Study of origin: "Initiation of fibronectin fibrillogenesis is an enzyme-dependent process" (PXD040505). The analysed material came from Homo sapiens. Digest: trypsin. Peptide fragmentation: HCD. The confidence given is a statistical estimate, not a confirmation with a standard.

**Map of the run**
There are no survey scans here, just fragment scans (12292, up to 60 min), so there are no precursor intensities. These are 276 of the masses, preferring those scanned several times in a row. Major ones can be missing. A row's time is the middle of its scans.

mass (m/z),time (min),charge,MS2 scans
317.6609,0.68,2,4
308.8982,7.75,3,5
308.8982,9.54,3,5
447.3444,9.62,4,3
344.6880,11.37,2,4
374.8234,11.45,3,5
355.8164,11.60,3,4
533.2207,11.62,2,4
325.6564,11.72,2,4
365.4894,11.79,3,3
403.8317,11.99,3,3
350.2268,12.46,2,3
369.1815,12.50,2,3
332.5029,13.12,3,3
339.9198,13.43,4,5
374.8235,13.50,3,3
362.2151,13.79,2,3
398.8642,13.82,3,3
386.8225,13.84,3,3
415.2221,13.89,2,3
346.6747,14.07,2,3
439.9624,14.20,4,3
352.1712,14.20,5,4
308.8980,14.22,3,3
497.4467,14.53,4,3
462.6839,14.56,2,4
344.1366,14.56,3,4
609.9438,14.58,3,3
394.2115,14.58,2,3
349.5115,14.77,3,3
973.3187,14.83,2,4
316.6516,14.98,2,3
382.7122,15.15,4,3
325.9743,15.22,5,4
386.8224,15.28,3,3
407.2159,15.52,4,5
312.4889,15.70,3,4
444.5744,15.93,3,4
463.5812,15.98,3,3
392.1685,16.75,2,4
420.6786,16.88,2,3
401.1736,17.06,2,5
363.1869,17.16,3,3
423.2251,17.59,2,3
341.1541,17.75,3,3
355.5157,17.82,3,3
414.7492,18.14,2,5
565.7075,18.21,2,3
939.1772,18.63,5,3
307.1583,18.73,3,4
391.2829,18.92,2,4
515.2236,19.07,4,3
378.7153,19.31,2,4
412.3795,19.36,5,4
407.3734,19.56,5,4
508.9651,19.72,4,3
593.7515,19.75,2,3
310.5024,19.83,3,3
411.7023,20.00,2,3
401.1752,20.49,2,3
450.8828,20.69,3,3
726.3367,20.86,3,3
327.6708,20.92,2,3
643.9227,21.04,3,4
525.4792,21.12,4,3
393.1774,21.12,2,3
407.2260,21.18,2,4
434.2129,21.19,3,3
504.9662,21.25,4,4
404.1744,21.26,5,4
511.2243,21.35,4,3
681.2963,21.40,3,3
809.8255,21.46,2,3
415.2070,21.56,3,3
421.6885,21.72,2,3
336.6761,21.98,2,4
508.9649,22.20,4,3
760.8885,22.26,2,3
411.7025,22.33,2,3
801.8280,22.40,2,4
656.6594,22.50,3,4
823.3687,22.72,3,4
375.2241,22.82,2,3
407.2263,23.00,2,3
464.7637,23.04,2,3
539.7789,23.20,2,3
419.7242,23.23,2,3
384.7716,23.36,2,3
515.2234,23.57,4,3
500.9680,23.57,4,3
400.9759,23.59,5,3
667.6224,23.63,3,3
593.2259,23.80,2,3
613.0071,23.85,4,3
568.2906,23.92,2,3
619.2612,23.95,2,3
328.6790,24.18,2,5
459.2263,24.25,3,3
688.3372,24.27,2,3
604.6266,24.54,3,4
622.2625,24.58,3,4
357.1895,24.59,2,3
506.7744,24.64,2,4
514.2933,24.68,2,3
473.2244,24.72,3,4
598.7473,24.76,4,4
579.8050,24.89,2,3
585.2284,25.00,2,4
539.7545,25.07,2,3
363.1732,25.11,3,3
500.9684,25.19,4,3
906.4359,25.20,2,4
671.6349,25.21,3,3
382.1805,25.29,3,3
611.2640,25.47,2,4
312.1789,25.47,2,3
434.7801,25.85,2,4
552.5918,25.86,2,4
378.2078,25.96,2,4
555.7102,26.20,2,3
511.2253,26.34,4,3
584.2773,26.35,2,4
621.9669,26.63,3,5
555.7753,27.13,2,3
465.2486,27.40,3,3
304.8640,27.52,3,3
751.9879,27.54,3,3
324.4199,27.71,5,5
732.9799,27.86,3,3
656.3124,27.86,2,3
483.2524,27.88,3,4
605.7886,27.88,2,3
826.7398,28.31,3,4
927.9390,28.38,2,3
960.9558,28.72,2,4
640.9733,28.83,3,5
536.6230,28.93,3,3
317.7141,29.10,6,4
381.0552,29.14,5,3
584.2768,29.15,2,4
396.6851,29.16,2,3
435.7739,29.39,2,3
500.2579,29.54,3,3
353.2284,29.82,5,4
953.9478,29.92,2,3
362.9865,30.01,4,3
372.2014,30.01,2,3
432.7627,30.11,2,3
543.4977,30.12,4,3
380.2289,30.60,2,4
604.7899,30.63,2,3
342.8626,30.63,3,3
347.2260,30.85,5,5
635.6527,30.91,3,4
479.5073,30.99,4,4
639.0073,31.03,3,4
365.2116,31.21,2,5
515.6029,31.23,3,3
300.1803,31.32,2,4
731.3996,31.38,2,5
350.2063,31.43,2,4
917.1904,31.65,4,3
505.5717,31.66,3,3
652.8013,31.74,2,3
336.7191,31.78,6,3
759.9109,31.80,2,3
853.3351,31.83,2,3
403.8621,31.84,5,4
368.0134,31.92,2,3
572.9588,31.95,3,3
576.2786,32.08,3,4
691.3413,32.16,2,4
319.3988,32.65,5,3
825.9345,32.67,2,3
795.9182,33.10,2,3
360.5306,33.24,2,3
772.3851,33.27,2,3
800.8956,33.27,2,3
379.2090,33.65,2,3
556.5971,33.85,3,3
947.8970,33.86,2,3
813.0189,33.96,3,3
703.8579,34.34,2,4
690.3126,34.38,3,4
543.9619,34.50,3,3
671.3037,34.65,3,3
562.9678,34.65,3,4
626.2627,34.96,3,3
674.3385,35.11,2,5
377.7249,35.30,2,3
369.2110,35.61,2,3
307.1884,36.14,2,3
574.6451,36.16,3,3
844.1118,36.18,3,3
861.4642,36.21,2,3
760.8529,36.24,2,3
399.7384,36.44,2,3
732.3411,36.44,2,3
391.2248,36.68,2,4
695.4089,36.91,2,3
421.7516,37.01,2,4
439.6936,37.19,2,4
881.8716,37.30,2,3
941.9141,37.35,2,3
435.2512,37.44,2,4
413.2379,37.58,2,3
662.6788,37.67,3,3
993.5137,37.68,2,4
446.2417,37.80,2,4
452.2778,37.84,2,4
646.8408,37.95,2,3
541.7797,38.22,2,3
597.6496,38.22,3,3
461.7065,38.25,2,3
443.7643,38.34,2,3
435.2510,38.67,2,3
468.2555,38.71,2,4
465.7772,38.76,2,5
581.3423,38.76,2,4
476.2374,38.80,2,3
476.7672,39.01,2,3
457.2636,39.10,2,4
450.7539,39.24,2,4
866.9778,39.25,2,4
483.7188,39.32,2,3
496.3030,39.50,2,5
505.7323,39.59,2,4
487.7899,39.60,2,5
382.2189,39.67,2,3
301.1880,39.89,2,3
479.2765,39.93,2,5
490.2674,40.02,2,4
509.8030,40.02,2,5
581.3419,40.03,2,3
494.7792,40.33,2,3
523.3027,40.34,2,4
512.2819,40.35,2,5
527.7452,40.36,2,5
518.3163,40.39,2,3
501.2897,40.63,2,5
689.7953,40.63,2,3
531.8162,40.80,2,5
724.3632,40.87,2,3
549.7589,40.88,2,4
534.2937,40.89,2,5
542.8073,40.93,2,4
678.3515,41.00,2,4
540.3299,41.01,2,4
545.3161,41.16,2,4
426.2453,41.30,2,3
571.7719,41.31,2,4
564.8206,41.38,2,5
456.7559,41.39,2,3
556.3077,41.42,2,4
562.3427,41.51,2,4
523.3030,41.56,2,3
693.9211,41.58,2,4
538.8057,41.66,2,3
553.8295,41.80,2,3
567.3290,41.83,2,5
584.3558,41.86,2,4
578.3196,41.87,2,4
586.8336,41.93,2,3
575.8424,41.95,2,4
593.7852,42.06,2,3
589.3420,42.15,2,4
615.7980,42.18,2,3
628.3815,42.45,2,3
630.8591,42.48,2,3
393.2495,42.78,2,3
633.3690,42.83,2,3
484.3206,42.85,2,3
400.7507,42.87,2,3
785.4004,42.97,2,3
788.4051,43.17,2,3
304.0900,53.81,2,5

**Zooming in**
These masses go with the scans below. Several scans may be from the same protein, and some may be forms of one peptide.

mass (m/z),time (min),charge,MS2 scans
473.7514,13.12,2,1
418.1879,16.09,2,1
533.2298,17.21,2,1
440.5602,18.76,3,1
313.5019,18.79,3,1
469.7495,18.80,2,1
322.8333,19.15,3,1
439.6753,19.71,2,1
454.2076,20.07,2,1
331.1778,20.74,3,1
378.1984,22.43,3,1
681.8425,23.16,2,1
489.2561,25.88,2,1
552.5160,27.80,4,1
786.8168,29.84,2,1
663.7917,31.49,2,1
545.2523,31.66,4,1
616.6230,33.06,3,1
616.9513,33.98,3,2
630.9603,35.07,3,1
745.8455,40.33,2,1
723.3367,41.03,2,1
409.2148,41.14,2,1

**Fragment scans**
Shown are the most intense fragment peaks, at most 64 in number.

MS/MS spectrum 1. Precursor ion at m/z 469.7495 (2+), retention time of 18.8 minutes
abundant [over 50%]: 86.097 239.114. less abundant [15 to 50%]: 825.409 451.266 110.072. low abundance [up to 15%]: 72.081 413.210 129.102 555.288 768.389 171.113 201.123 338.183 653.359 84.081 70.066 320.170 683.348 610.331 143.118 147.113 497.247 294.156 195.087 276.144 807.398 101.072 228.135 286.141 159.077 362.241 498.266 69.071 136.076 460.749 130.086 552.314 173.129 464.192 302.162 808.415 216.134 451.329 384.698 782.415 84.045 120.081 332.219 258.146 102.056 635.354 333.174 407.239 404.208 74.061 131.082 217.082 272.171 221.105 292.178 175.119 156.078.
Ion assignments:
| m/z | ion |
|---|---|
| 147.113 | y(1) |
| 362.241 | y(3) |
| 552.314 | y(4) |
| 653.359 | y(5) |
| 768.389 | y(6) |
| 384.698 | y(6)(2+) |
| 825.409 | y(7) |
| 413.210 | y(7)(2+) |
| 171.113 | b(2) |
| 286.141 | b(3) |
| 129.102 | y(1)-H2O |
| 130.086 | y(1)-NH3 |
| 635.354 | y(5)-H2O |
| 807.398 | y(7)-H2O |
| 404.208 | y(7)-H2O(2+) |
| 143.118 | a(2) |
| 258.146 | a(3) |
| 460.749 | precursor-H2O(2+) |
| 216.134 | SK internal |
| 217.082 | DT internal |
| 74.061 | T immonium |
| 84.081 | K-NH3 immonium |
| 86.097 | L/I immonium |
Assignment: IGDTW[Trp->Kynurenin]SKK (0.90)

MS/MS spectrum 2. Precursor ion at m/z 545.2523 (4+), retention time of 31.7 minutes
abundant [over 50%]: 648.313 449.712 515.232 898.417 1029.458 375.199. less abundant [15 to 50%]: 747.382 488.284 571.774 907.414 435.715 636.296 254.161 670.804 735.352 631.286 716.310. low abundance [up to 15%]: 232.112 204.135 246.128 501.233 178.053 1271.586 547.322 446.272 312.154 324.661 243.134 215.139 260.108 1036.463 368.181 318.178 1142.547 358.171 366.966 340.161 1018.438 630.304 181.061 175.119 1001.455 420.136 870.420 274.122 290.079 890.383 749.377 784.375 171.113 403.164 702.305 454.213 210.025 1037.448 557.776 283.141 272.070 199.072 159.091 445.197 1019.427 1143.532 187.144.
Ion assignments:
| m/z | ion |
|---|---|
| 204.135 | y(2) |
| 318.178 | y(3) |
| 375.199 | y(4) |
| 488.284 | y(5) |
| 648.313 | y(6) |
| 324.661 | y(6)(2+) |
| 747.382 | y(7) |
| 907.414 | y(8) |
| 454.213 | y(8)(2+) |
| 1036.463 | y(9) |
| 254.161 | b(2) |
| 735.352 | b(7) |
| 368.181 | b(7)(2+) |
| 898.417 | b(8) |
| 449.712 | b(8)(2+) |
| 1029.458 | b(9) |
| 515.232 | b(9)(2+) |
| 1142.547 | b(10) |
| 571.774 | b(10)(2+) |
| 1271.586 | b(11) |
| 636.296 | b(11)(2+) |
| 716.310 | b(12)(2+) |
| 358.171 | y(4)-NH3 |
| 631.286 | y(6)-NH3 |
| 890.383 | y(8)-NH3 |
| 1018.438 | y(9)-H2O |
| 1019.427 | y(9)-NH3 |
| 870.420 | a(8) |
| 171.113 | LG internal |
| 215.139 | LE-CO internal |
| 232.112 | C[Carbamidomethyl]V-CO internal |
| 243.134 | LE internal |
| 246.128 | C[Carbamidomethyl]L-CO internal |
| 260.108 | C[Carbamidomethyl]V internal |
| 272.070 | EC[Carbamidomethyl]-H2O internal |
| 274.122 | C[Carbamidomethyl]L internal |
| 290.079 | EC[Carbamidomethyl] internal |
| 403.164 | LEC[Carbamidomethyl] internal |
| 420.136 | C[Carbamidomethyl]VC[Carbamidomethyl] internal |
Assignment: RPHETGGYMLEC[Carbamidomethyl]VC[Carbamidomethyl]LGNGK (0.99)

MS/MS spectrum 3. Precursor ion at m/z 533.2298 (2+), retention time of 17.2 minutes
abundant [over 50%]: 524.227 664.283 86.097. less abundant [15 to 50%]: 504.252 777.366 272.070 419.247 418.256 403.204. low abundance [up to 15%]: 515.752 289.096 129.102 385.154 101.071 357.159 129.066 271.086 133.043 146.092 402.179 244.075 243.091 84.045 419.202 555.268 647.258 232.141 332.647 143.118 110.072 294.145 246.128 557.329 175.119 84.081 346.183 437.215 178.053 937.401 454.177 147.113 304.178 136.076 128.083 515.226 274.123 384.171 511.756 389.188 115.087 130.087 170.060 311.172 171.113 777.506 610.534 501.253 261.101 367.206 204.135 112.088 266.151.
Ion assignments:
| m/z | ion |
|---|---|
| 175.119 | y(1) |
| 232.141 | y(2) |
| 346.183 | y(3) |
| 403.204 | y(4) |
| 504.252 | y(5) |
| 664.283 | y(6) |
| 332.647 | y(6)(2+) |
| 777.366 | y(7) |
| 389.188 | y(7)(2+) |
| 937.401 | y(8) |
| 289.096 | b(2) |
| 402.179 | b(3) |
| 647.258 | y(6)-NH3 |
| 271.086 | b(2)-H2O |
| 272.070 | b(2)-NH3 |
| 384.171 | b(3)-H2O |
| 385.154 | b(3)-NH3 |
| 101.071 | a(1) |
| 261.101 | a(2) |
| 524.227 | precursor-H2O(2+) |
| 246.128 | C[Carbamidomethyl]I-CO internal |
| 274.123 | C[Carbamidomethyl]I internal |
| 84.045 | Q-NH3 immonium |
| 86.097 | L/I immonium |
| 112.088 | R-NH3 immonium |
| 133.043 | C(cam) immonium |
Assignment: QC[Carbamidomethyl]IC[Carbamidomethyl]TGNGR (0.99)

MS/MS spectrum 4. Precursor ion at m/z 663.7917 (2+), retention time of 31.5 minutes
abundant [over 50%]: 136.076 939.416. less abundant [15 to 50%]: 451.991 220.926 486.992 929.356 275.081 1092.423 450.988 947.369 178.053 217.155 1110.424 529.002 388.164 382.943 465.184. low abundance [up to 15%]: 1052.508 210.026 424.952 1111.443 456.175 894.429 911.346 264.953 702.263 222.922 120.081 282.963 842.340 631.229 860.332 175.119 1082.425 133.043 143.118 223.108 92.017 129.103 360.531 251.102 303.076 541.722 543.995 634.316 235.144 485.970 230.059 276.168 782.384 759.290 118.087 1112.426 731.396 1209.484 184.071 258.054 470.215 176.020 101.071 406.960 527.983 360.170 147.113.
Ion assignments:
| m/z | ion |
|---|---|
| 118.087 | y(1) |
| 217.155 | y(2) |
| 631.229 | b(5) |
| 702.263 | b(6) |
| 759.290 | b(7) |
| 860.332 | b(8) |
| 947.369 | b(9) |
| 1110.424 | b(10) |
| 1209.484 | b(11) |
| 842.340 | b(8)-H2O |
| 929.356 | b(9)-H2O |
| 465.184 | b(9)-H2O(2+) |
| 1092.423 | b(10)-H2O |
| 133.043 | a(1) |
| 120.081 | F immonium |
| 136.076 | Y immonium |
Assignment: C[Carbamidomethyl]FDHAAGTSYVV (0.99)

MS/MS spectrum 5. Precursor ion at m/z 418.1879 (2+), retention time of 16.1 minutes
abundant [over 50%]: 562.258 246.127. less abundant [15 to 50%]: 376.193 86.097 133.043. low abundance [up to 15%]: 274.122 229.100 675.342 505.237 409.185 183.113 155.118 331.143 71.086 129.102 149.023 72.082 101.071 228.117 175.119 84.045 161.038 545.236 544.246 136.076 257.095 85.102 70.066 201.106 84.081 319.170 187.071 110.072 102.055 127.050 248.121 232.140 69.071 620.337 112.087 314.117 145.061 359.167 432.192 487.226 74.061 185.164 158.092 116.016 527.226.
Ion assignments:
| m/z | ion |
|---|---|
| 175.119 | y(1) |
| 232.140 | y(2) |
| 319.170 | y(3) |
| 376.193 | y(4) |
| 505.237 | y(5) |
| 562.258 | y(6) |
| 675.342 | y(7) |
| 274.122 | b(2) |
| 331.143 | b(3) |
| 158.092 | y(1)-NH3 |
| 359.167 | y(4)-NH3 |
| 487.226 | y(5)-H2O |
| 544.246 | y(6)-H2O |
| 545.236 | y(6)-NH3 |
| 133.043 | a(1) |
| 246.127 | a(2) |
| 409.185 | precursor-H2O(2+) |
| 127.050 | GS-H2O internal |
| 145.061 | GS internal |
| 187.071 | GE internal |
| 84.045 | E-H2O immonium |
| 86.097 | L/I immonium |
| 102.055 | E immonium |
| 112.087 | R-NH3 immonium |
Assignment: C[Carbamidomethyl]LGEGSGR (0.99)

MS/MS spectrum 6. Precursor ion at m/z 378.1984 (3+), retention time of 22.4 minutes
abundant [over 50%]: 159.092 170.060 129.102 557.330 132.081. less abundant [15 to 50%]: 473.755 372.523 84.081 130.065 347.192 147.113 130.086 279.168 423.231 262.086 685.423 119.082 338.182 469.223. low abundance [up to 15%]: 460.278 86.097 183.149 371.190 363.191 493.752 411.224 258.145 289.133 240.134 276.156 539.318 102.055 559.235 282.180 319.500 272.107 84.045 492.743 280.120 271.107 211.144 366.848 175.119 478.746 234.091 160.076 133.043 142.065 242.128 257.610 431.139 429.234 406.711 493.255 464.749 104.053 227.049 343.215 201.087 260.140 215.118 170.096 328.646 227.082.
Ion assignments:
| m/z | ion |
|---|---|
| 147.113 | y(1) |
| 276.156 | y(2) |
| 347.192 | y(3) |
| 460.278 | y(4) |
| 557.330 | y(5) |
| 279.168 | y(5)(2+) |
| 685.423 | y(6) |
| 343.215 | y(6)(2+) |
| 423.231 | y(7)(2+) |
| 473.755 | y(8)(2+) |
| 129.102 | y(1)-H2O |
| 130.086 | y(1)-NH3 |
| 258.145 | y(2)-H2O |
| 539.318 | y(5)-H2O |
| 464.749 | y(8)-H2O(2+) |
| 559.235 | b(4)-NH3 |
| 280.120 | b(4)-NH3(2+) |
| 328.646 | b(5)-NH3(2+) |
| 260.140 | a(2) |
| 372.523 | precursor-NH3(3+) |
| 183.149 | PI-CO internal |
| 201.087 | AE internal |
| 211.144 | PI internal |
| 234.091 | TC[Carbamidomethyl]-CO internal |
| 262.086 | TC[Carbamidomethyl] internal |
| 282.180 | PIA internal |
| 289.133 | C[Carbamidomethyl]K internal |
| 411.224 | PIAE internal |
| 84.045 | E-H2O immonium |
| 84.081 | K-NH3 immonium |
| 86.097 | L/I immonium |
| 102.055 | E immonium |
| 133.043 | C(cam) immonium |
| 159.092 | W immonium |
Assignment: WTC[Carbamidomethyl]KPIAEK (0.99)

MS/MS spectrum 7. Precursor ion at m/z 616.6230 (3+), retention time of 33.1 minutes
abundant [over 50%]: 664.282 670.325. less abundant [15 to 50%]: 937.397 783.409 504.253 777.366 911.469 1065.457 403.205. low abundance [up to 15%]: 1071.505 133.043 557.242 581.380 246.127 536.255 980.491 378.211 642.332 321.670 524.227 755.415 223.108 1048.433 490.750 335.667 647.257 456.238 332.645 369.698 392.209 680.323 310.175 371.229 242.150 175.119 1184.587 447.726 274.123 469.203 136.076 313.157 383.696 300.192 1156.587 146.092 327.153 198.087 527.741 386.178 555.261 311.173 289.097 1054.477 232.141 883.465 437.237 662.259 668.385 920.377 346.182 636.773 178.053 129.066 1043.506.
Against scan 3, the neutral mass is about 782.40 Da heavier. Recurring here: scan 3's y(2), y(3), y(4), y(5), y(6), y(6)(2+), y(7) and y(8). Moved by the same mass: scan 3's b(2) to 1071.505 (b(9) here), b(3) to 1184.587 (b(10) here).
Ion assignments:
| m/z | ion |
|---|---|
| 175.119 | y(1) |
| 232.141 | y(2) |
| 346.182 | y(3) |
| 403.205 | y(4) |
| 504.253 | y(5) |
| 664.282 | y(6) |
| 332.645 | y(6)(2+) |
| 777.366 | y(7) |
| 937.397 | y(8) |
| 469.203 | y(8)(2+) |
| 1065.457 | y(9) |
| 386.178 | b(3) |
| 557.242 | b(5) |
| 670.325 | b(6) |
| 335.667 | b(6)(2+) |
| 783.409 | b(7) |
| 392.209 | b(7)(2+) |
| 911.469 | b(8) |
| 456.238 | b(8)(2+) |
| 1071.505 | b(9) |
| 536.255 | b(9)(2+) |
| 1184.587 | b(10) |
| 647.257 | y(6)-NH3 |
| 920.377 | y(8)-NH3 |
| 1048.433 | y(9)-NH3 |
| 524.227 | y(9)-H2O(2+) |
| 327.153 | b(6)-NH3(2+) |
| 383.696 | b(7)-NH3(2+) |
| 447.726 | b(8)-NH3(2+) |
| 1054.477 | b(9)-NH3 |
| 527.741 | b(9)-NH3(2+) |
| 642.332 | a(6) |
| 755.415 | a(7) |
| 1043.506 | a(9) |
| 1156.587 | a(10) |
| 242.150 | LQ internal |
| 246.127 | C[Carbamidomethyl]I-CO internal |
| 274.123 | C[Carbamidomethyl]I internal |
| 289.097 | QC[Carbamidomethyl] internal |
| 133.043 | C(cam) immonium |
Assignment: DNRGNLLQC[Carbamidomethyl]IC[Carbamidomethyl]TGNGR (0.99)

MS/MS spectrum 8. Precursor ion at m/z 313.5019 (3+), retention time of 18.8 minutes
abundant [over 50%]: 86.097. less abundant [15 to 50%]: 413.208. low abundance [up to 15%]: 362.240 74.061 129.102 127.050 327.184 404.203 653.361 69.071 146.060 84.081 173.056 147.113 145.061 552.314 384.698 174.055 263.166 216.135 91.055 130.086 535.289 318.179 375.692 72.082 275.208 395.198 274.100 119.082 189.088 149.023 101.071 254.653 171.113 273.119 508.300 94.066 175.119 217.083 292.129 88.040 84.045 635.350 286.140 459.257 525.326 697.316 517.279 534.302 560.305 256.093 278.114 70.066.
The same neutral mass as scan 1, at another charge and at about the same time. Recurring here: that scan's b(2), b(3), y(1), y(3), y(4), y(5), y(6)(2+) and y(7)(2+).
Ion assignments:
| m/z | ion |
|---|---|
| 147.113 | y(1) |
| 74.061 | y(1)(2+) |
| 275.208 | y(2) |
| 362.240 | y(3) |
| 552.314 | y(4) |
| 653.361 | y(5) |
| 327.184 | y(5)(2+) |
| 384.698 | y(6)(2+) |
| 413.208 | y(7)(2+) |
| 171.113 | b(2) |
| 286.140 | b(3) |
| 129.102 | y(1)-H2O |
| 130.086 | y(1)-NH3 |
| 534.302 | y(4)-H2O |
| 535.289 | y(4)-NH3 |
| 635.350 | y(5)-H2O |
| 318.179 | y(5)-H2O(2+) |
| 375.692 | y(6)-H2O(2+) |
| 404.203 | y(7)-H2O(2+) |
| 145.061 | GD-CO internal |
| 173.056 | GD internal |
| 189.088 | DT-CO internal |
| 216.135 | SK internal |
| 217.083 | DT internal |
| 278.114 | W[Trp->Kynurenin]S internal |
| 292.129 | TW[Trp->Kynurenin] internal |
| 84.081 | K-NH3 immonium |
| 86.097 | L/I immonium |
| 88.040 | D immonium |
Assignment: IGDTW[Trp->Kynurenin]SKK (0.90)

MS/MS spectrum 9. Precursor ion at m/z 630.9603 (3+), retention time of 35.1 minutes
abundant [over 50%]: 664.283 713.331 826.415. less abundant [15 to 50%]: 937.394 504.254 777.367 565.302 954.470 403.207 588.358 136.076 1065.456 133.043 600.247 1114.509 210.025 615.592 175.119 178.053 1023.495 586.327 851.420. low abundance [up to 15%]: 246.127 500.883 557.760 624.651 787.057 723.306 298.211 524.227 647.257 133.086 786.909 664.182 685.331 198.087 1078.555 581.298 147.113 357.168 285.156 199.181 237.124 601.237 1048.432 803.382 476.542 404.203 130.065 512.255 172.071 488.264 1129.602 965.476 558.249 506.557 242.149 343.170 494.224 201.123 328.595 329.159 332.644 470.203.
Ion assignments:
| m/z | ion |
|---|---|
| 175.119 | y(1) |
| 403.207 | y(4) |
| 504.254 | y(5) |
| 664.283 | y(6) |
| 332.644 | y(6)(2+) |
| 777.367 | y(7) |
| 937.394 | y(8) |
| 1065.456 | y(9) |
| 600.247 | b(5) |
| 713.331 | b(6) |
| 357.168 | b(6)(2+) |
| 826.415 | b(7) |
| 954.470 | b(8) |
| 1114.509 | b(9) |
| 557.760 | b(9)(2+) |
| 329.159 | y(3)-NH3 |
| 647.257 | y(6)-NH3 |
| 1048.432 | y(9)-NH3 |
| 524.227 | y(9)-H2O(2+) |
| 172.071 | GN internal |
| 242.149 | LQ internal |
| 285.156 | GNL internal |
| 133.043 | C(cam) immonium |
Assignment: [Carbamyl]-DNRGNLLQC[Carbamidomethyl]IC[Carbamidomethyl]TGNGR (0.50)

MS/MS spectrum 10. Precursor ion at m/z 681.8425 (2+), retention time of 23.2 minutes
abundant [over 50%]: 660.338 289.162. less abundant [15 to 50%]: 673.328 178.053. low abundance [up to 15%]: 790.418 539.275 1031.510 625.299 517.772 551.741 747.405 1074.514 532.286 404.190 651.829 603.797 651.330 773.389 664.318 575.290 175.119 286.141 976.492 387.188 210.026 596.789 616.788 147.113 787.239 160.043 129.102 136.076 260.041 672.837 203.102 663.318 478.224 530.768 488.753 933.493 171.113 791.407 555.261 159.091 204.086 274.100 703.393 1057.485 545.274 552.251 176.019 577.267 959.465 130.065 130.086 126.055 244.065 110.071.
Compared with scan 1, the neutral mass is about 424.19 Da heavier. Shared peaks include scan 1's b(2) and b(3). Moved by the same mass, divided by the ion's charge: that scan's y(4) to 976.492 (y(7) here), y(6)(2+) to 596.789 (y(9)(2+) here), y(7)(2+) to 625.299 (y(10)(2+) here).
Ion assignments:
| m/z | ion |
|---|---|
| 175.119 | y(1) |
| 289.162 | y(2) |
| 404.190 | y(3) |
| 575.290 | y(4) |
| 703.393 | y(5) |
| 790.418 | y(6) |
| 976.492 | y(7) |
| 488.753 | y(7)(2+) |
| 539.275 | y(8)(2+) |
| 596.789 | y(9)(2+) |
| 625.299 | y(10)(2+) |
| 171.113 | b(2) |
| 286.141 | b(3) |
| 387.188 | b(4) |
| 1074.514 | b(9) |
| 773.389 | y(6)-NH3 |
| 959.465 | y(7)-NH3 |
| 530.768 | y(8)-NH3(2+) |
| 616.788 | y(10)-NH3(2+) |
| 555.261 | b(5)-H2O |
| 1057.485 | b(9)-NH3 |
| 672.837 | precursor-H2O(2+) |
| 673.328 | precursor-NH3(2+) |
| 159.091 | W immonium |
Assignment: IGDTWSKK[Carbamyl]DNR (0.60) / IGDTWSK[Carbamyl]KDNR (0.30)
The site of the modification is ambiguous.

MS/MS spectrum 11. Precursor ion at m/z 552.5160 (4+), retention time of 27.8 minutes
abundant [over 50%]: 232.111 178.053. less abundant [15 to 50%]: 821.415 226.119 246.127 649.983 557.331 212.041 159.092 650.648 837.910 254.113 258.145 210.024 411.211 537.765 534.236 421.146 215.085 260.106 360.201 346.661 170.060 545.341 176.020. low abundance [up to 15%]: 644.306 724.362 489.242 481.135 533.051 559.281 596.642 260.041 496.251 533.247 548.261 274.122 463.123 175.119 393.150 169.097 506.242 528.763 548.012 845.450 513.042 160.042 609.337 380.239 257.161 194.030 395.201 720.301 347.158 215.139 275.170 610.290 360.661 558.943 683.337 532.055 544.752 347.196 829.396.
Ion assignments:
| m/z | ion |
|---|---|
| 347.196 | y(3) |
| 557.331 | y(5) |
| 845.450 | y(7) |
| 837.910 | y(15)(2+) |
| 558.943 | y(15)(3+) |
| 596.642 | y(16)(3+) |
| 649.983 | y(17)(3+) |
| 260.106 | b(2) |
| 258.145 | y(2)-H2O |
| 829.396 | y(15)-NH3(2+) |
| 232.111 | a(2) |
| 548.012 | precursor-H2O(4+) |
| 548.261 | precursor-NH3(4+) |
| 159.092 | W immonium |
Assignment: C[Carbamidomethyl]VC[Carbamidomethyl]LGNGKGEWTC[Carbamidomethyl]KPIAEK (0.60)

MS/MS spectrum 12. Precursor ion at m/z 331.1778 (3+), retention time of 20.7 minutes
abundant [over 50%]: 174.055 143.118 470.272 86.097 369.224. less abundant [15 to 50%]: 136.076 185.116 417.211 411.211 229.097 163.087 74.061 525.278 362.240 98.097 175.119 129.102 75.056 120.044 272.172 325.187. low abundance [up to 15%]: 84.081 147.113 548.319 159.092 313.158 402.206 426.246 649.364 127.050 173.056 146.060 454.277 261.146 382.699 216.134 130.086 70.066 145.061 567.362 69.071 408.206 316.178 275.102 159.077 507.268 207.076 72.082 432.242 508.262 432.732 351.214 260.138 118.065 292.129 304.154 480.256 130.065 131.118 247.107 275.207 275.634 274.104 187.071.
Compared with scan 1, the neutral mass is about 53.03 Da heavier. Shared peaks include scan 1's y(1) and y(3). Shifted by that mass, divided by the ion's charge: scan 1's y(6)(2+) to 411.211 (y(7)(2+) here).
Ion assignments:
| m/z | ion |
|---|---|
| 147.113 | y(1) |
| 74.061 | y(1)(2+) |
| 275.207 | y(2) |
| 362.240 | y(3) |
| 548.319 | y(4) |
| 649.364 | y(5) |
| 325.187 | y(5)(2+) |
| 382.699 | y(6)(2+) |
| 411.211 | y(7)(2+) |
| 129.102 | y(1)-H2O |
| 130.086 | y(1)-NH3 |
| 316.178 | y(5)-H2O(2+) |
| 402.206 | y(7)-H2O(2+) |
| 143.118 | a(1) |
| 274.104 | GDT internal |
| 84.081 | K-NH3 immonium |
| 86.097 | L/I immonium |
| 159.092 | W immonium |
Assignment: [Carbamidomethyl]-IGDTWSKK (0.85)

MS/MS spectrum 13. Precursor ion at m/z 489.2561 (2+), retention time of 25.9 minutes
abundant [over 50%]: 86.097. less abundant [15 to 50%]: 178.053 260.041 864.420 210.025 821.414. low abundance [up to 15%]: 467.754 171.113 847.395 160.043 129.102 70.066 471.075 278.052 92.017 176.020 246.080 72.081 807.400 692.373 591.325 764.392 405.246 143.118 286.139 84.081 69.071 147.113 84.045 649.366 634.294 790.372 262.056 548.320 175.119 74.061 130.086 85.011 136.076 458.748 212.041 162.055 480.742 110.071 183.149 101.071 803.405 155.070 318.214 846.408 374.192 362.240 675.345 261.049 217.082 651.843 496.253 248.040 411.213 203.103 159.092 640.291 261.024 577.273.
Compared with scan 1, this peptide measures about 39.01 Da heavier. Shared peaks include that scan's b(2), b(3) and y(1). Shifted by that mass: that scan's y(4) to 591.325, y(5) to 692.373, y(6) to 807.400, y(7) to 864.420.
Ion assignments:
| m/z | ion |
|---|---|
| 147.113 | y(1) |
| 318.214 | y(2) |
| 405.246 | y(3) |
| 591.325 | y(4) |
| 692.373 | y(5) |
| 807.400 | y(6) |
| 864.420 | y(7) |
| 171.113 | b(2) |
| 286.139 | b(3) |
| 129.102 | y(1)-H2O |
| 130.086 | y(1)-NH3 |
| 675.345 | y(5)-NH3 |
| 790.372 | y(6)-NH3 |
| 846.408 | y(7)-H2O |
| 847.395 | y(7)-NH3 |
| 143.118 | a(2) |
| 480.742 | precursor-NH3(2+) |
| 217.082 | DT internal |
| 74.061 | T immonium |
| 84.081 | K-NH3 immonium |
| 86.097 | L/I immonium |
| 159.092 | W immonium |
Assignment: IGDTWSK[Carbamyl]K (0.90)

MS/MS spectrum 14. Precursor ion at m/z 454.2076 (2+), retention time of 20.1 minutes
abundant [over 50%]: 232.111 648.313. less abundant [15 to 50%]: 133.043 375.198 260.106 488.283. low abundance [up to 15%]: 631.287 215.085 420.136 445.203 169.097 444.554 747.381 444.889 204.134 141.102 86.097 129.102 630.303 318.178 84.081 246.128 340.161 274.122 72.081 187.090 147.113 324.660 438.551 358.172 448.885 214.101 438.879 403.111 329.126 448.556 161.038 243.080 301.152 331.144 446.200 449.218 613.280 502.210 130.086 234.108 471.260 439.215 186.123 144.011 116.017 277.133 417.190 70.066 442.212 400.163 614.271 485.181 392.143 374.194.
Relative to scan 2, this peptide measures about 1270.58 Da lighter. Recurring here: that scan's y(2), y(3), y(4), y(5), y(6), y(6)(2+) and y(7).
Ion assignments:
| m/z | ion |
|---|---|
| 147.113 | y(1) |
| 204.134 | y(2) |
| 318.178 | y(3) |
| 375.198 | y(4) |
| 488.283 | y(5) |
| 648.313 | y(6) |
| 324.660 | y(6)(2+) |
| 747.381 | y(7) |
| 374.194 | y(7)(2+) |
| 260.106 | b(2) |
| 420.136 | b(3) |
| 129.102 | y(1)-H2O |
| 130.086 | y(1)-NH3 |
| 186.123 | y(2)-H2O |
| 301.152 | y(3)-NH3 |
| 358.172 | y(4)-NH3 |
| 471.260 | y(5)-NH3 |
| 631.287 | y(6)-NH3 |
| 133.043 | a(1) |
| 232.111 | a(2) |
| 392.143 | a(3) |
| 445.203 | precursor-H2O(2+) |
| 246.128 | C[Carbamidomethyl]L-CO internal |
| 274.122 | C[Carbamidomethyl]L internal |
| 331.144 | C[Carbamidomethyl]LG internal |
| 72.081 | V immonium |
| 84.081 | K-NH3 immonium |
| 86.097 | L/I immonium |
Assignment: C[Carbamidomethyl]VC[Carbamidomethyl]LGNGK (0.99)

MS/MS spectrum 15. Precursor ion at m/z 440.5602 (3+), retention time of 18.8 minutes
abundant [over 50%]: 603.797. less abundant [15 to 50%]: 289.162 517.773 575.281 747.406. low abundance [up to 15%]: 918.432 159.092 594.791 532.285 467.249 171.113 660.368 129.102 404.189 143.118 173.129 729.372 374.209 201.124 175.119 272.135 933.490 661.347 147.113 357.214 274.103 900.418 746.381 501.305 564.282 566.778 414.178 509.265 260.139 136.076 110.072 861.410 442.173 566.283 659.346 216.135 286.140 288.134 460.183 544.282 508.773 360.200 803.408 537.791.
Against scan 13, this peptide measures about 342.16 Da heavier. The peaks in common include scan 13's b(2) and b(3). Shifted by that mass: that scan's y(3) to 747.406 (y(6) here), y(4) to 933.490 (y(7) here).
Ion assignments:
| m/z | ion |
|---|---|
| 175.119 | y(1) |
| 289.162 | y(2) |
| 404.189 | y(3) |
| 532.285 | y(4) |
| 747.406 | y(6) |
| 374.209 | y(6)(2+) |
| 933.490 | y(7) |
| 467.249 | y(7)(2+) |
| 517.773 | y(8)(2+) |
| 575.281 | y(9)(2+) |
| 603.797 | y(10)(2+) |
| 171.113 | b(2) |
| 286.140 | b(3) |
| 272.135 | y(2)-NH3 |
| 566.283 | y(9)-H2O(2+) |
| 566.778 | y(9)-NH3(2+) |
| 594.791 | y(10)-H2O(2+) |
| 564.282 | b(10)-H2O(2+) |
| 143.118 | a(2) |
| 216.135 | SK internal |
| 260.139 | TW-CO internal |
| 274.103 | GDT internal |
| 288.134 | TW internal |
| 460.183 | GDTW internal |
| 159.092 | W immonium |
Assignment: IGDTWSKKDNR (0.99)

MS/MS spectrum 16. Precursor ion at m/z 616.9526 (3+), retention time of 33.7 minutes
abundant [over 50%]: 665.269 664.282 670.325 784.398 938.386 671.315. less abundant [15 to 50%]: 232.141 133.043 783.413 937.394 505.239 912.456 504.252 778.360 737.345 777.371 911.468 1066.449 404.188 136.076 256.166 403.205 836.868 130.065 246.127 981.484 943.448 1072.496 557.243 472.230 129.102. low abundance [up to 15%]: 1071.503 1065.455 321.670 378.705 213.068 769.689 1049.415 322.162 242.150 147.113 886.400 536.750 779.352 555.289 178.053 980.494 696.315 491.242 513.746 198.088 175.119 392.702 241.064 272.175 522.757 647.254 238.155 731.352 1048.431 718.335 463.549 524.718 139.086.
Relative to scan 7, this peptide measures about 0.99 Da heavier. Recurring here: that scan's b(5), b(6), b(7), b(8), b(9), y(1) and y(2). Moved by the same mass: that scan's y(4) to 404.188, y(5) to 505.239, y(6) to 665.269, y(7) to 778.360, y(8) to 938.386.
Ion assignments:
| m/z | ion |
|---|---|
| 175.119 | y(1) |
| 232.141 | y(2) |
| 404.188 | y(4) |
| 505.239 | y(5) |
| 665.269 | y(6) |
| 778.360 | y(7) |
| 938.386 | y(8) |
| 1066.449 | y(9) |
| 557.243 | b(5) |
| 670.325 | b(6) |
| 783.413 | b(7) |
| 911.468 | b(8) |
| 1071.503 | b(9) |
| 647.254 | y(6)-H2O |
| 1048.431 | y(9)-H2O |
| 1049.415 | y(9)-NH3 |
| 524.718 | y(9)-H2O(2+) |
| 133.043 | C(cam) immonium |
Assignment: DNRGNLLQC[Carbamidomethyl]IC[Carbamidomethyl]TGN[Deamidated]GR (0.95)

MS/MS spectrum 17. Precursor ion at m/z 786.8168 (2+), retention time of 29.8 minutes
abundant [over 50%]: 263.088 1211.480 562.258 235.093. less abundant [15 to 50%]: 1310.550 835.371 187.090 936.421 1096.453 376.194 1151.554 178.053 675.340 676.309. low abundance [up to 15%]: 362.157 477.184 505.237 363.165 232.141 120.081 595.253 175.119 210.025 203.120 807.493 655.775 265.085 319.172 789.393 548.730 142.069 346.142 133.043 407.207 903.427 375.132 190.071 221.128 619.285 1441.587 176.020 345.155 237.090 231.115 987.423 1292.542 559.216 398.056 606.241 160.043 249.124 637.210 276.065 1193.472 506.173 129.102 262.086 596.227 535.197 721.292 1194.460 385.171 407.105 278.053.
Against scan 5, this peptide measures about 737.26 Da heavier. Shared peaks include scan 5's y(1), y(2), y(3), y(4), y(5), y(6) and y(7).
Ion assignments:
| m/z | ion |
|---|---|
| 175.119 | y(1) |
| 232.141 | y(2) |
| 319.172 | y(3) |
| 376.194 | y(4) |
| 505.237 | y(5) |
| 562.258 | y(6) |
| 675.340 | y(7) |
| 835.371 | y(8) |
| 936.421 | y(9) |
| 1096.453 | y(10) |
| 548.730 | y(10)(2+) |
| 1211.480 | y(11) |
| 606.241 | y(11)(2+) |
| 1310.550 | y(12) |
| 655.775 | y(12)(2+) |
| 1441.587 | y(13) |
| 721.292 | y(13)(2+) |
| 263.088 | b(2) |
| 362.157 | b(3) |
| 477.184 | b(4) |
| 637.210 | b(5) |
| 1193.472 | y(11)-H2O |
| 1194.460 | y(11)-NH3 |
| 1292.542 | y(12)-H2O |
| 235.093 | a(2) |
| 203.120 | MV-CO internal |
| 231.115 | MV internal |
| 262.086 | C[Carbamidomethyl]T internal |
| 276.065 | DC[Carbamidomethyl] internal |
| 346.142 | MVD internal |
| 375.132 | VDC[Carbamidomethyl] internal |
| 506.173 | MVDC[Carbamidomethyl] internal |
| 535.197 | C[Carbamidomethyl]TC[Carbamidomethyl]L internal |
| 133.043 | C(cam) immonium |
Assignment: MMVDC[Carbamidomethyl]TC[Carbamidomethyl]LGEGSGR (0.99)

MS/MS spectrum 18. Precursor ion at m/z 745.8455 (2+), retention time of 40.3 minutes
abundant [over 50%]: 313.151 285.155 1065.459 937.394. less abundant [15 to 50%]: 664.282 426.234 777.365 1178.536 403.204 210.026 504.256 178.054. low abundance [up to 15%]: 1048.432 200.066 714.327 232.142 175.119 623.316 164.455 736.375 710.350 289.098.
Against scan 7, this peptide measures about 357.17 Da lighter. Shared peaks include scan 7's y(1), y(2), y(4), y(5), y(6), y(7), y(8) and y(9). Moved by the same mass: that scan's b(5) to 200.066 (b(2) here), b(6) to 313.151 (b(3) here), b(7) to 426.234 (b(4) here), b(9) to 714.327 (b(6) here).
Ion assignments:
| m/z | ion |
|---|---|
| 175.119 | y(1) |
| 232.142 | y(2) |
| 403.204 | y(4) |
| 504.256 | y(5) |
| 664.282 | y(6) |
| 777.365 | y(7) |
| 937.394 | y(8) |
| 1065.459 | y(9) |
| 1178.536 | y(10) |
| 200.066 | b(2) |
| 313.151 | b(3) |
| 426.234 | b(4) |
| 714.327 | b(6) |
| 1048.432 | y(9)-NH3 |
| 285.155 | a(3) |
| 289.098 | QC[Carbamidomethyl] internal |
Assignment: [Formyl]-GNLLQC[Carbamidomethyl]IC[Carbamidomethyl]TGNGR (0.90)

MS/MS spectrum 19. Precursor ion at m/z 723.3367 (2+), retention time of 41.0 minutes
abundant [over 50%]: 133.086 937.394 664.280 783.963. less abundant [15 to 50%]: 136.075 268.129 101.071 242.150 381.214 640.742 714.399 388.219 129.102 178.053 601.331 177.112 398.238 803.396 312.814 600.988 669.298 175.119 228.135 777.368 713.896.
Against scan 18, this peptide measures about 45.02 Da lighter. Recurring here: that scan's y(1), y(6), y(7) and y(8). Moved by the same mass: that scan's b(3) to 268.129, b(4) to 381.214, b(6) to 669.298.
Ion assignments:
| m/z | ion |
|---|---|
| 175.119 | y(1) |
| 664.280 | y(6) |
| 777.368 | y(7) |
| 937.394 | y(8) |
| 268.129 | b(3) |
| 381.214 | b(4) |
| 669.298 | b(6) |
| 101.071 | Q immonium |
Assignment: GN[Ammonia-loss]LLQC[Carbamidomethyl]IC[Carbamidomethyl]TGNGR (0.70)

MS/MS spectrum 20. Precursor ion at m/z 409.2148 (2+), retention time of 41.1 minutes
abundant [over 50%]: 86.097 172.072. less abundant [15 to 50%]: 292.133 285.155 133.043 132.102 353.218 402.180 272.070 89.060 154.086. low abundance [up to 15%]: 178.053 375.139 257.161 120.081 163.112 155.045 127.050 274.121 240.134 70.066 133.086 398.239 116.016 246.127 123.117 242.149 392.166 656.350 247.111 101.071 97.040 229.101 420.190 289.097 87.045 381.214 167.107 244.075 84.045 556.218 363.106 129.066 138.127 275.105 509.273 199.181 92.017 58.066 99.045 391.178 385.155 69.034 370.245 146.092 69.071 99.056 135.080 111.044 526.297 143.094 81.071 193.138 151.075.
Ion assignments:
| m/z | ion |
|---|---|
| 132.102 | y(1) |
| 292.133 | y(2) |
| 420.190 | y(3) |
| 172.072 | b(2) |
| 285.155 | b(3) |
| 398.239 | b(4) |
| 526.297 | b(5) |
| 274.121 | y(2)-H2O |
| 402.180 | y(3)-H2O |
| 155.045 | b(2)-NH3 |
| 381.214 | b(4)-NH3 |
| 509.273 | b(5)-NH3 |
| 257.161 | a(3) |
| 370.245 | a(4) |
| 242.149 | LQ internal |
| 289.097 | QC[Carbamidomethyl] internal |
| 84.045 | Q-NH3 immonium |
| 86.097 | L/I immonium |
| 101.071 | Q immonium |
| 133.043 | C(cam) immonium |
Assignment: GNLLQC[Carbamidomethyl]I (0.95)

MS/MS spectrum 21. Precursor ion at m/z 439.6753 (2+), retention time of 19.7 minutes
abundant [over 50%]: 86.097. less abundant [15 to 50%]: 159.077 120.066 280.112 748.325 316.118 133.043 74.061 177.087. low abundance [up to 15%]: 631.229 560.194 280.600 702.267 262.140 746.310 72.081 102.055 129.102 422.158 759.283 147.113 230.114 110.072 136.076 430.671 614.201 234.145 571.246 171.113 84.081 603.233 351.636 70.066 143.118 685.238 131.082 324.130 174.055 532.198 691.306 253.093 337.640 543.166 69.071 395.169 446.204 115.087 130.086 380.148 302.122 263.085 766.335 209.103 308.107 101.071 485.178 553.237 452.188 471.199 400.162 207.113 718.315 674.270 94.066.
Compared with scan 4, the neutral mass is about 448.23 Da lighter. The peaks in common include scan 4's b(5), b(6) and b(7).
Ion assignments:
| m/z | ion |
|---|---|
| 120.066 | y(1) |
| 177.087 | y(2) |
| 571.246 | y(6) |
| 718.315 | y(7) |
| 308.107 | b(2) |
| 560.194 | b(4) |
| 280.600 | b(4)(2+) |
| 631.229 | b(5) |
| 316.118 | b(5)(2+) |
| 702.267 | b(6) |
| 351.636 | b(6)(2+) |
| 759.283 | b(7) |
| 380.148 | b(7)(2+) |
| 102.055 | y(1)-H2O |
| 159.077 | y(2)-H2O |
| 230.114 | y(3)-H2O |
| 553.237 | y(6)-H2O |
| 133.043 | a(1) |
| 280.112 | a(2) |
| 532.198 | a(4) |
| 603.233 | a(5) |
| 674.270 | a(6) |
| 430.671 | precursor-H2O(2+) |
| 209.103 | HA internal |
| 253.093 | DH internal |
| 324.130 | DHA internal |
| 395.169 | DHAA internal |
| 400.162 | FDH internal |
| 471.199 | FDHA internal |
| 74.061 | T immonium |
| 110.072 | H immonium |
Assignment: C[Carbamidomethyl]FDHAAGT (0.99)

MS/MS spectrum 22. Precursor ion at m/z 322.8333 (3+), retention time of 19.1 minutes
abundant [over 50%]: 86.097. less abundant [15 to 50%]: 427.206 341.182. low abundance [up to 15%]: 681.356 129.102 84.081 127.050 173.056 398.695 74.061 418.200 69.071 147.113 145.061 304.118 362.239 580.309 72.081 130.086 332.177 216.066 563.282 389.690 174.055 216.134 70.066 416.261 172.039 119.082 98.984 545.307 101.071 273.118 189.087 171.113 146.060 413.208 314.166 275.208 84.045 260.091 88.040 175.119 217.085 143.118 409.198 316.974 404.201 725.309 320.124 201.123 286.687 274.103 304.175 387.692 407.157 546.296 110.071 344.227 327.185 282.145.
Against scan 12, this peptide measures about 25.03 Da lighter. Shared peaks include scan 12's y(1), y(1)(2+), y(2) and y(3). Shifted by that mass, divided by the ion's charge: that scan's y(7)(2+) to 398.695 (y(6)(2+) here).
Ion assignments:
| m/z | ion |
|---|---|
| 147.113 | y(1) |
| 74.061 | y(1)(2+) |
| 275.208 | y(2) |
| 362.239 | y(3) |
| 580.309 | y(4) |
| 681.356 | y(5) |
| 341.182 | y(5)(2+) |
| 398.695 | y(6)(2+) |
| 427.206 | y(7)(2+) |
| 171.113 | b(2) |
| 129.102 | y(1)-H2O |
| 130.086 | y(1)-NH3 |
| 344.227 | y(3)-H2O |
| 563.282 | y(4)-NH3 |
| 282.145 | y(4)-NH3(2+) |
| 332.177 | y(5)-H2O(2+) |
| 389.690 | y(6)-H2O(2+) |
| 418.200 | y(7)-H2O(2+) |
| 143.118 | a(2) |
| 145.061 | GD-CO internal |
| 173.056 | GD internal |
| 216.134 | SK internal |
| 274.103 | GDT internal |
| 320.124 | TW[Dioxidation] internal |
| 407.157 | TW[Dioxidation]S internal |
| 84.081 | K-NH3 immonium |
| 86.097 | L/I immonium |
| 88.040 | D immonium |
Assignment: IGDTW[Dioxidation]SKK (0.90)

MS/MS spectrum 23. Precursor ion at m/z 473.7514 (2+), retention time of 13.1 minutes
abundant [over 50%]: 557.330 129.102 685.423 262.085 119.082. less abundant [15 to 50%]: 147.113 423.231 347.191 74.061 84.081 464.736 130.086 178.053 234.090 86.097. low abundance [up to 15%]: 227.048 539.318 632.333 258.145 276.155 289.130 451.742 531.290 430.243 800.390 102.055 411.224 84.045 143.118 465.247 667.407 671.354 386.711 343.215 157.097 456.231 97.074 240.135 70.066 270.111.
Relative to scan 6, the neutral mass is about 186.09 Da lighter. Recurring here: scan 6's y(1), y(2), y(3), y(5), y(6), y(6)(2+) and y(7)(2+).
Ion assignments:
| m/z | ion |
|---|---|
| 147.113 | y(1) |
| 276.155 | y(2) |
| 347.191 | y(3) |
| 557.330 | y(5) |
| 685.423 | y(6) |
| 343.215 | y(6)(2+) |
| 423.231 | y(7)(2+) |
| 262.085 | b(2) |
| 671.354 | b(6) |
| 800.390 | b(7) |
| 129.102 | y(1)-H2O |
| 130.086 | y(1)-NH3 |
| 258.145 | y(2)-H2O |
| 539.318 | y(5)-H2O |
| 667.407 | y(6)-H2O |
| 74.061 | a(1) |
| 234.090 | a(2) |
| 289.130 | C[Carbamidomethyl]K internal |
| 411.224 | PIAE internal |
| 70.066 | P immonium |
| 84.045 | E-H2O immonium |
| 84.081 | K-NH3 immonium |
| 86.097 | L/I immonium |
| 102.055 | E immonium |
Assignment: TC[Carbamidomethyl]KPIAEK (0.90)

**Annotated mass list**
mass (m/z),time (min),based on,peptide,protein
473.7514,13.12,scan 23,TC[Carbamidomethyl]KPIAEK,FN1
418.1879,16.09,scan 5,C[Carbamidomethyl]LGEGSGR,FN1
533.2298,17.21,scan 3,QC[Carbamidomethyl]IC[Carbamidomethyl]TGNGR,FN1
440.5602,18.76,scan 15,IGDTWSKKDNR,FN1
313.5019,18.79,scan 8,IGDTW[Trp->Kynurenin]SKK,FN1
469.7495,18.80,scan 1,IGDTW[Trp->Kynurenin]SKK,FN1
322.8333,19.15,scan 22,IGDTW[Dioxidation]SKK,FN1
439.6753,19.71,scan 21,C[Carbamidomethyl]FDHAAGT,FN1
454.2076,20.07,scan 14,C[Carbamidomethyl]VC[Carbamidomethyl]LGNGK,FN1
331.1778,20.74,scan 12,[Carbamidomethyl]-IGDTWSKK,FN1
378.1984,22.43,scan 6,WTC[Carbamidomethyl]KPIAEK,FN1
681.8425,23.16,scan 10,IGDTWSKK[Carbamyl]DNR (site uncertain),FN1
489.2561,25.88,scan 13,IGDTWSK[Carbamyl]K,FN1
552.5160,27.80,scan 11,C[Carbamidomethyl]VC[Carbamidomethyl]LGNGKGEWTC[Carbamidomethyl]KPIAEK (uncertain),"FN1, if the peptide is right"
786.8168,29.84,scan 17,MMVDC[Carbamidomethyl]TC[Carbamidomethyl]LGEGSGR,FN1
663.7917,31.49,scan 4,C[Carbamidomethyl]FDHAAGTSYVV,FN1
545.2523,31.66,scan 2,RPHETGGYMLEC[Carbamidomethyl]VC[Carbamidomethyl]LGNGK,FN1
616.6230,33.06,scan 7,DNRGNLLQC[Carbamidomethyl]IC[Carbamidomethyl]TGNGR,FN1
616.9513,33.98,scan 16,DNRGNLLQC[Carbamidomethyl]IC[Carbamidomethyl]TGN[Deamidated]GR,FN1
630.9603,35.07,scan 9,[Carbamyl]-DNRGNLLQC[Carbamidomethyl]IC[Carbamidomethyl]TGNGR (only a guess),"FN1, if the peptide is right"
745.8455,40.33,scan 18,[Formyl]-GNLLQC[Carbamidomethyl]IC[Carbamidomethyl]TGNGR,FN1
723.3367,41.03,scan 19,GN[Ammonia-loss]LLQC[Carbamidomethyl]IC[Carbamidomethyl]TGNGR (uncertain),"FN1, if the peptide is right"
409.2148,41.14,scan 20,GNLLQC[Carbamidomethyl]I,FN1

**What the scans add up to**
- Scans 1, 2, 3, 4, 5, 6, 7, 8, 10, 12, 13, 14, 15, 16, 17, 18, 20, 21, 22 and 23: 14 peptides of Fibronectin (FN1, P02751). These scans cover residues 156-174, 177-197, 209-222 and 242-265 of its 2477 residues. Scans 9, 11 and 19 may belong here too.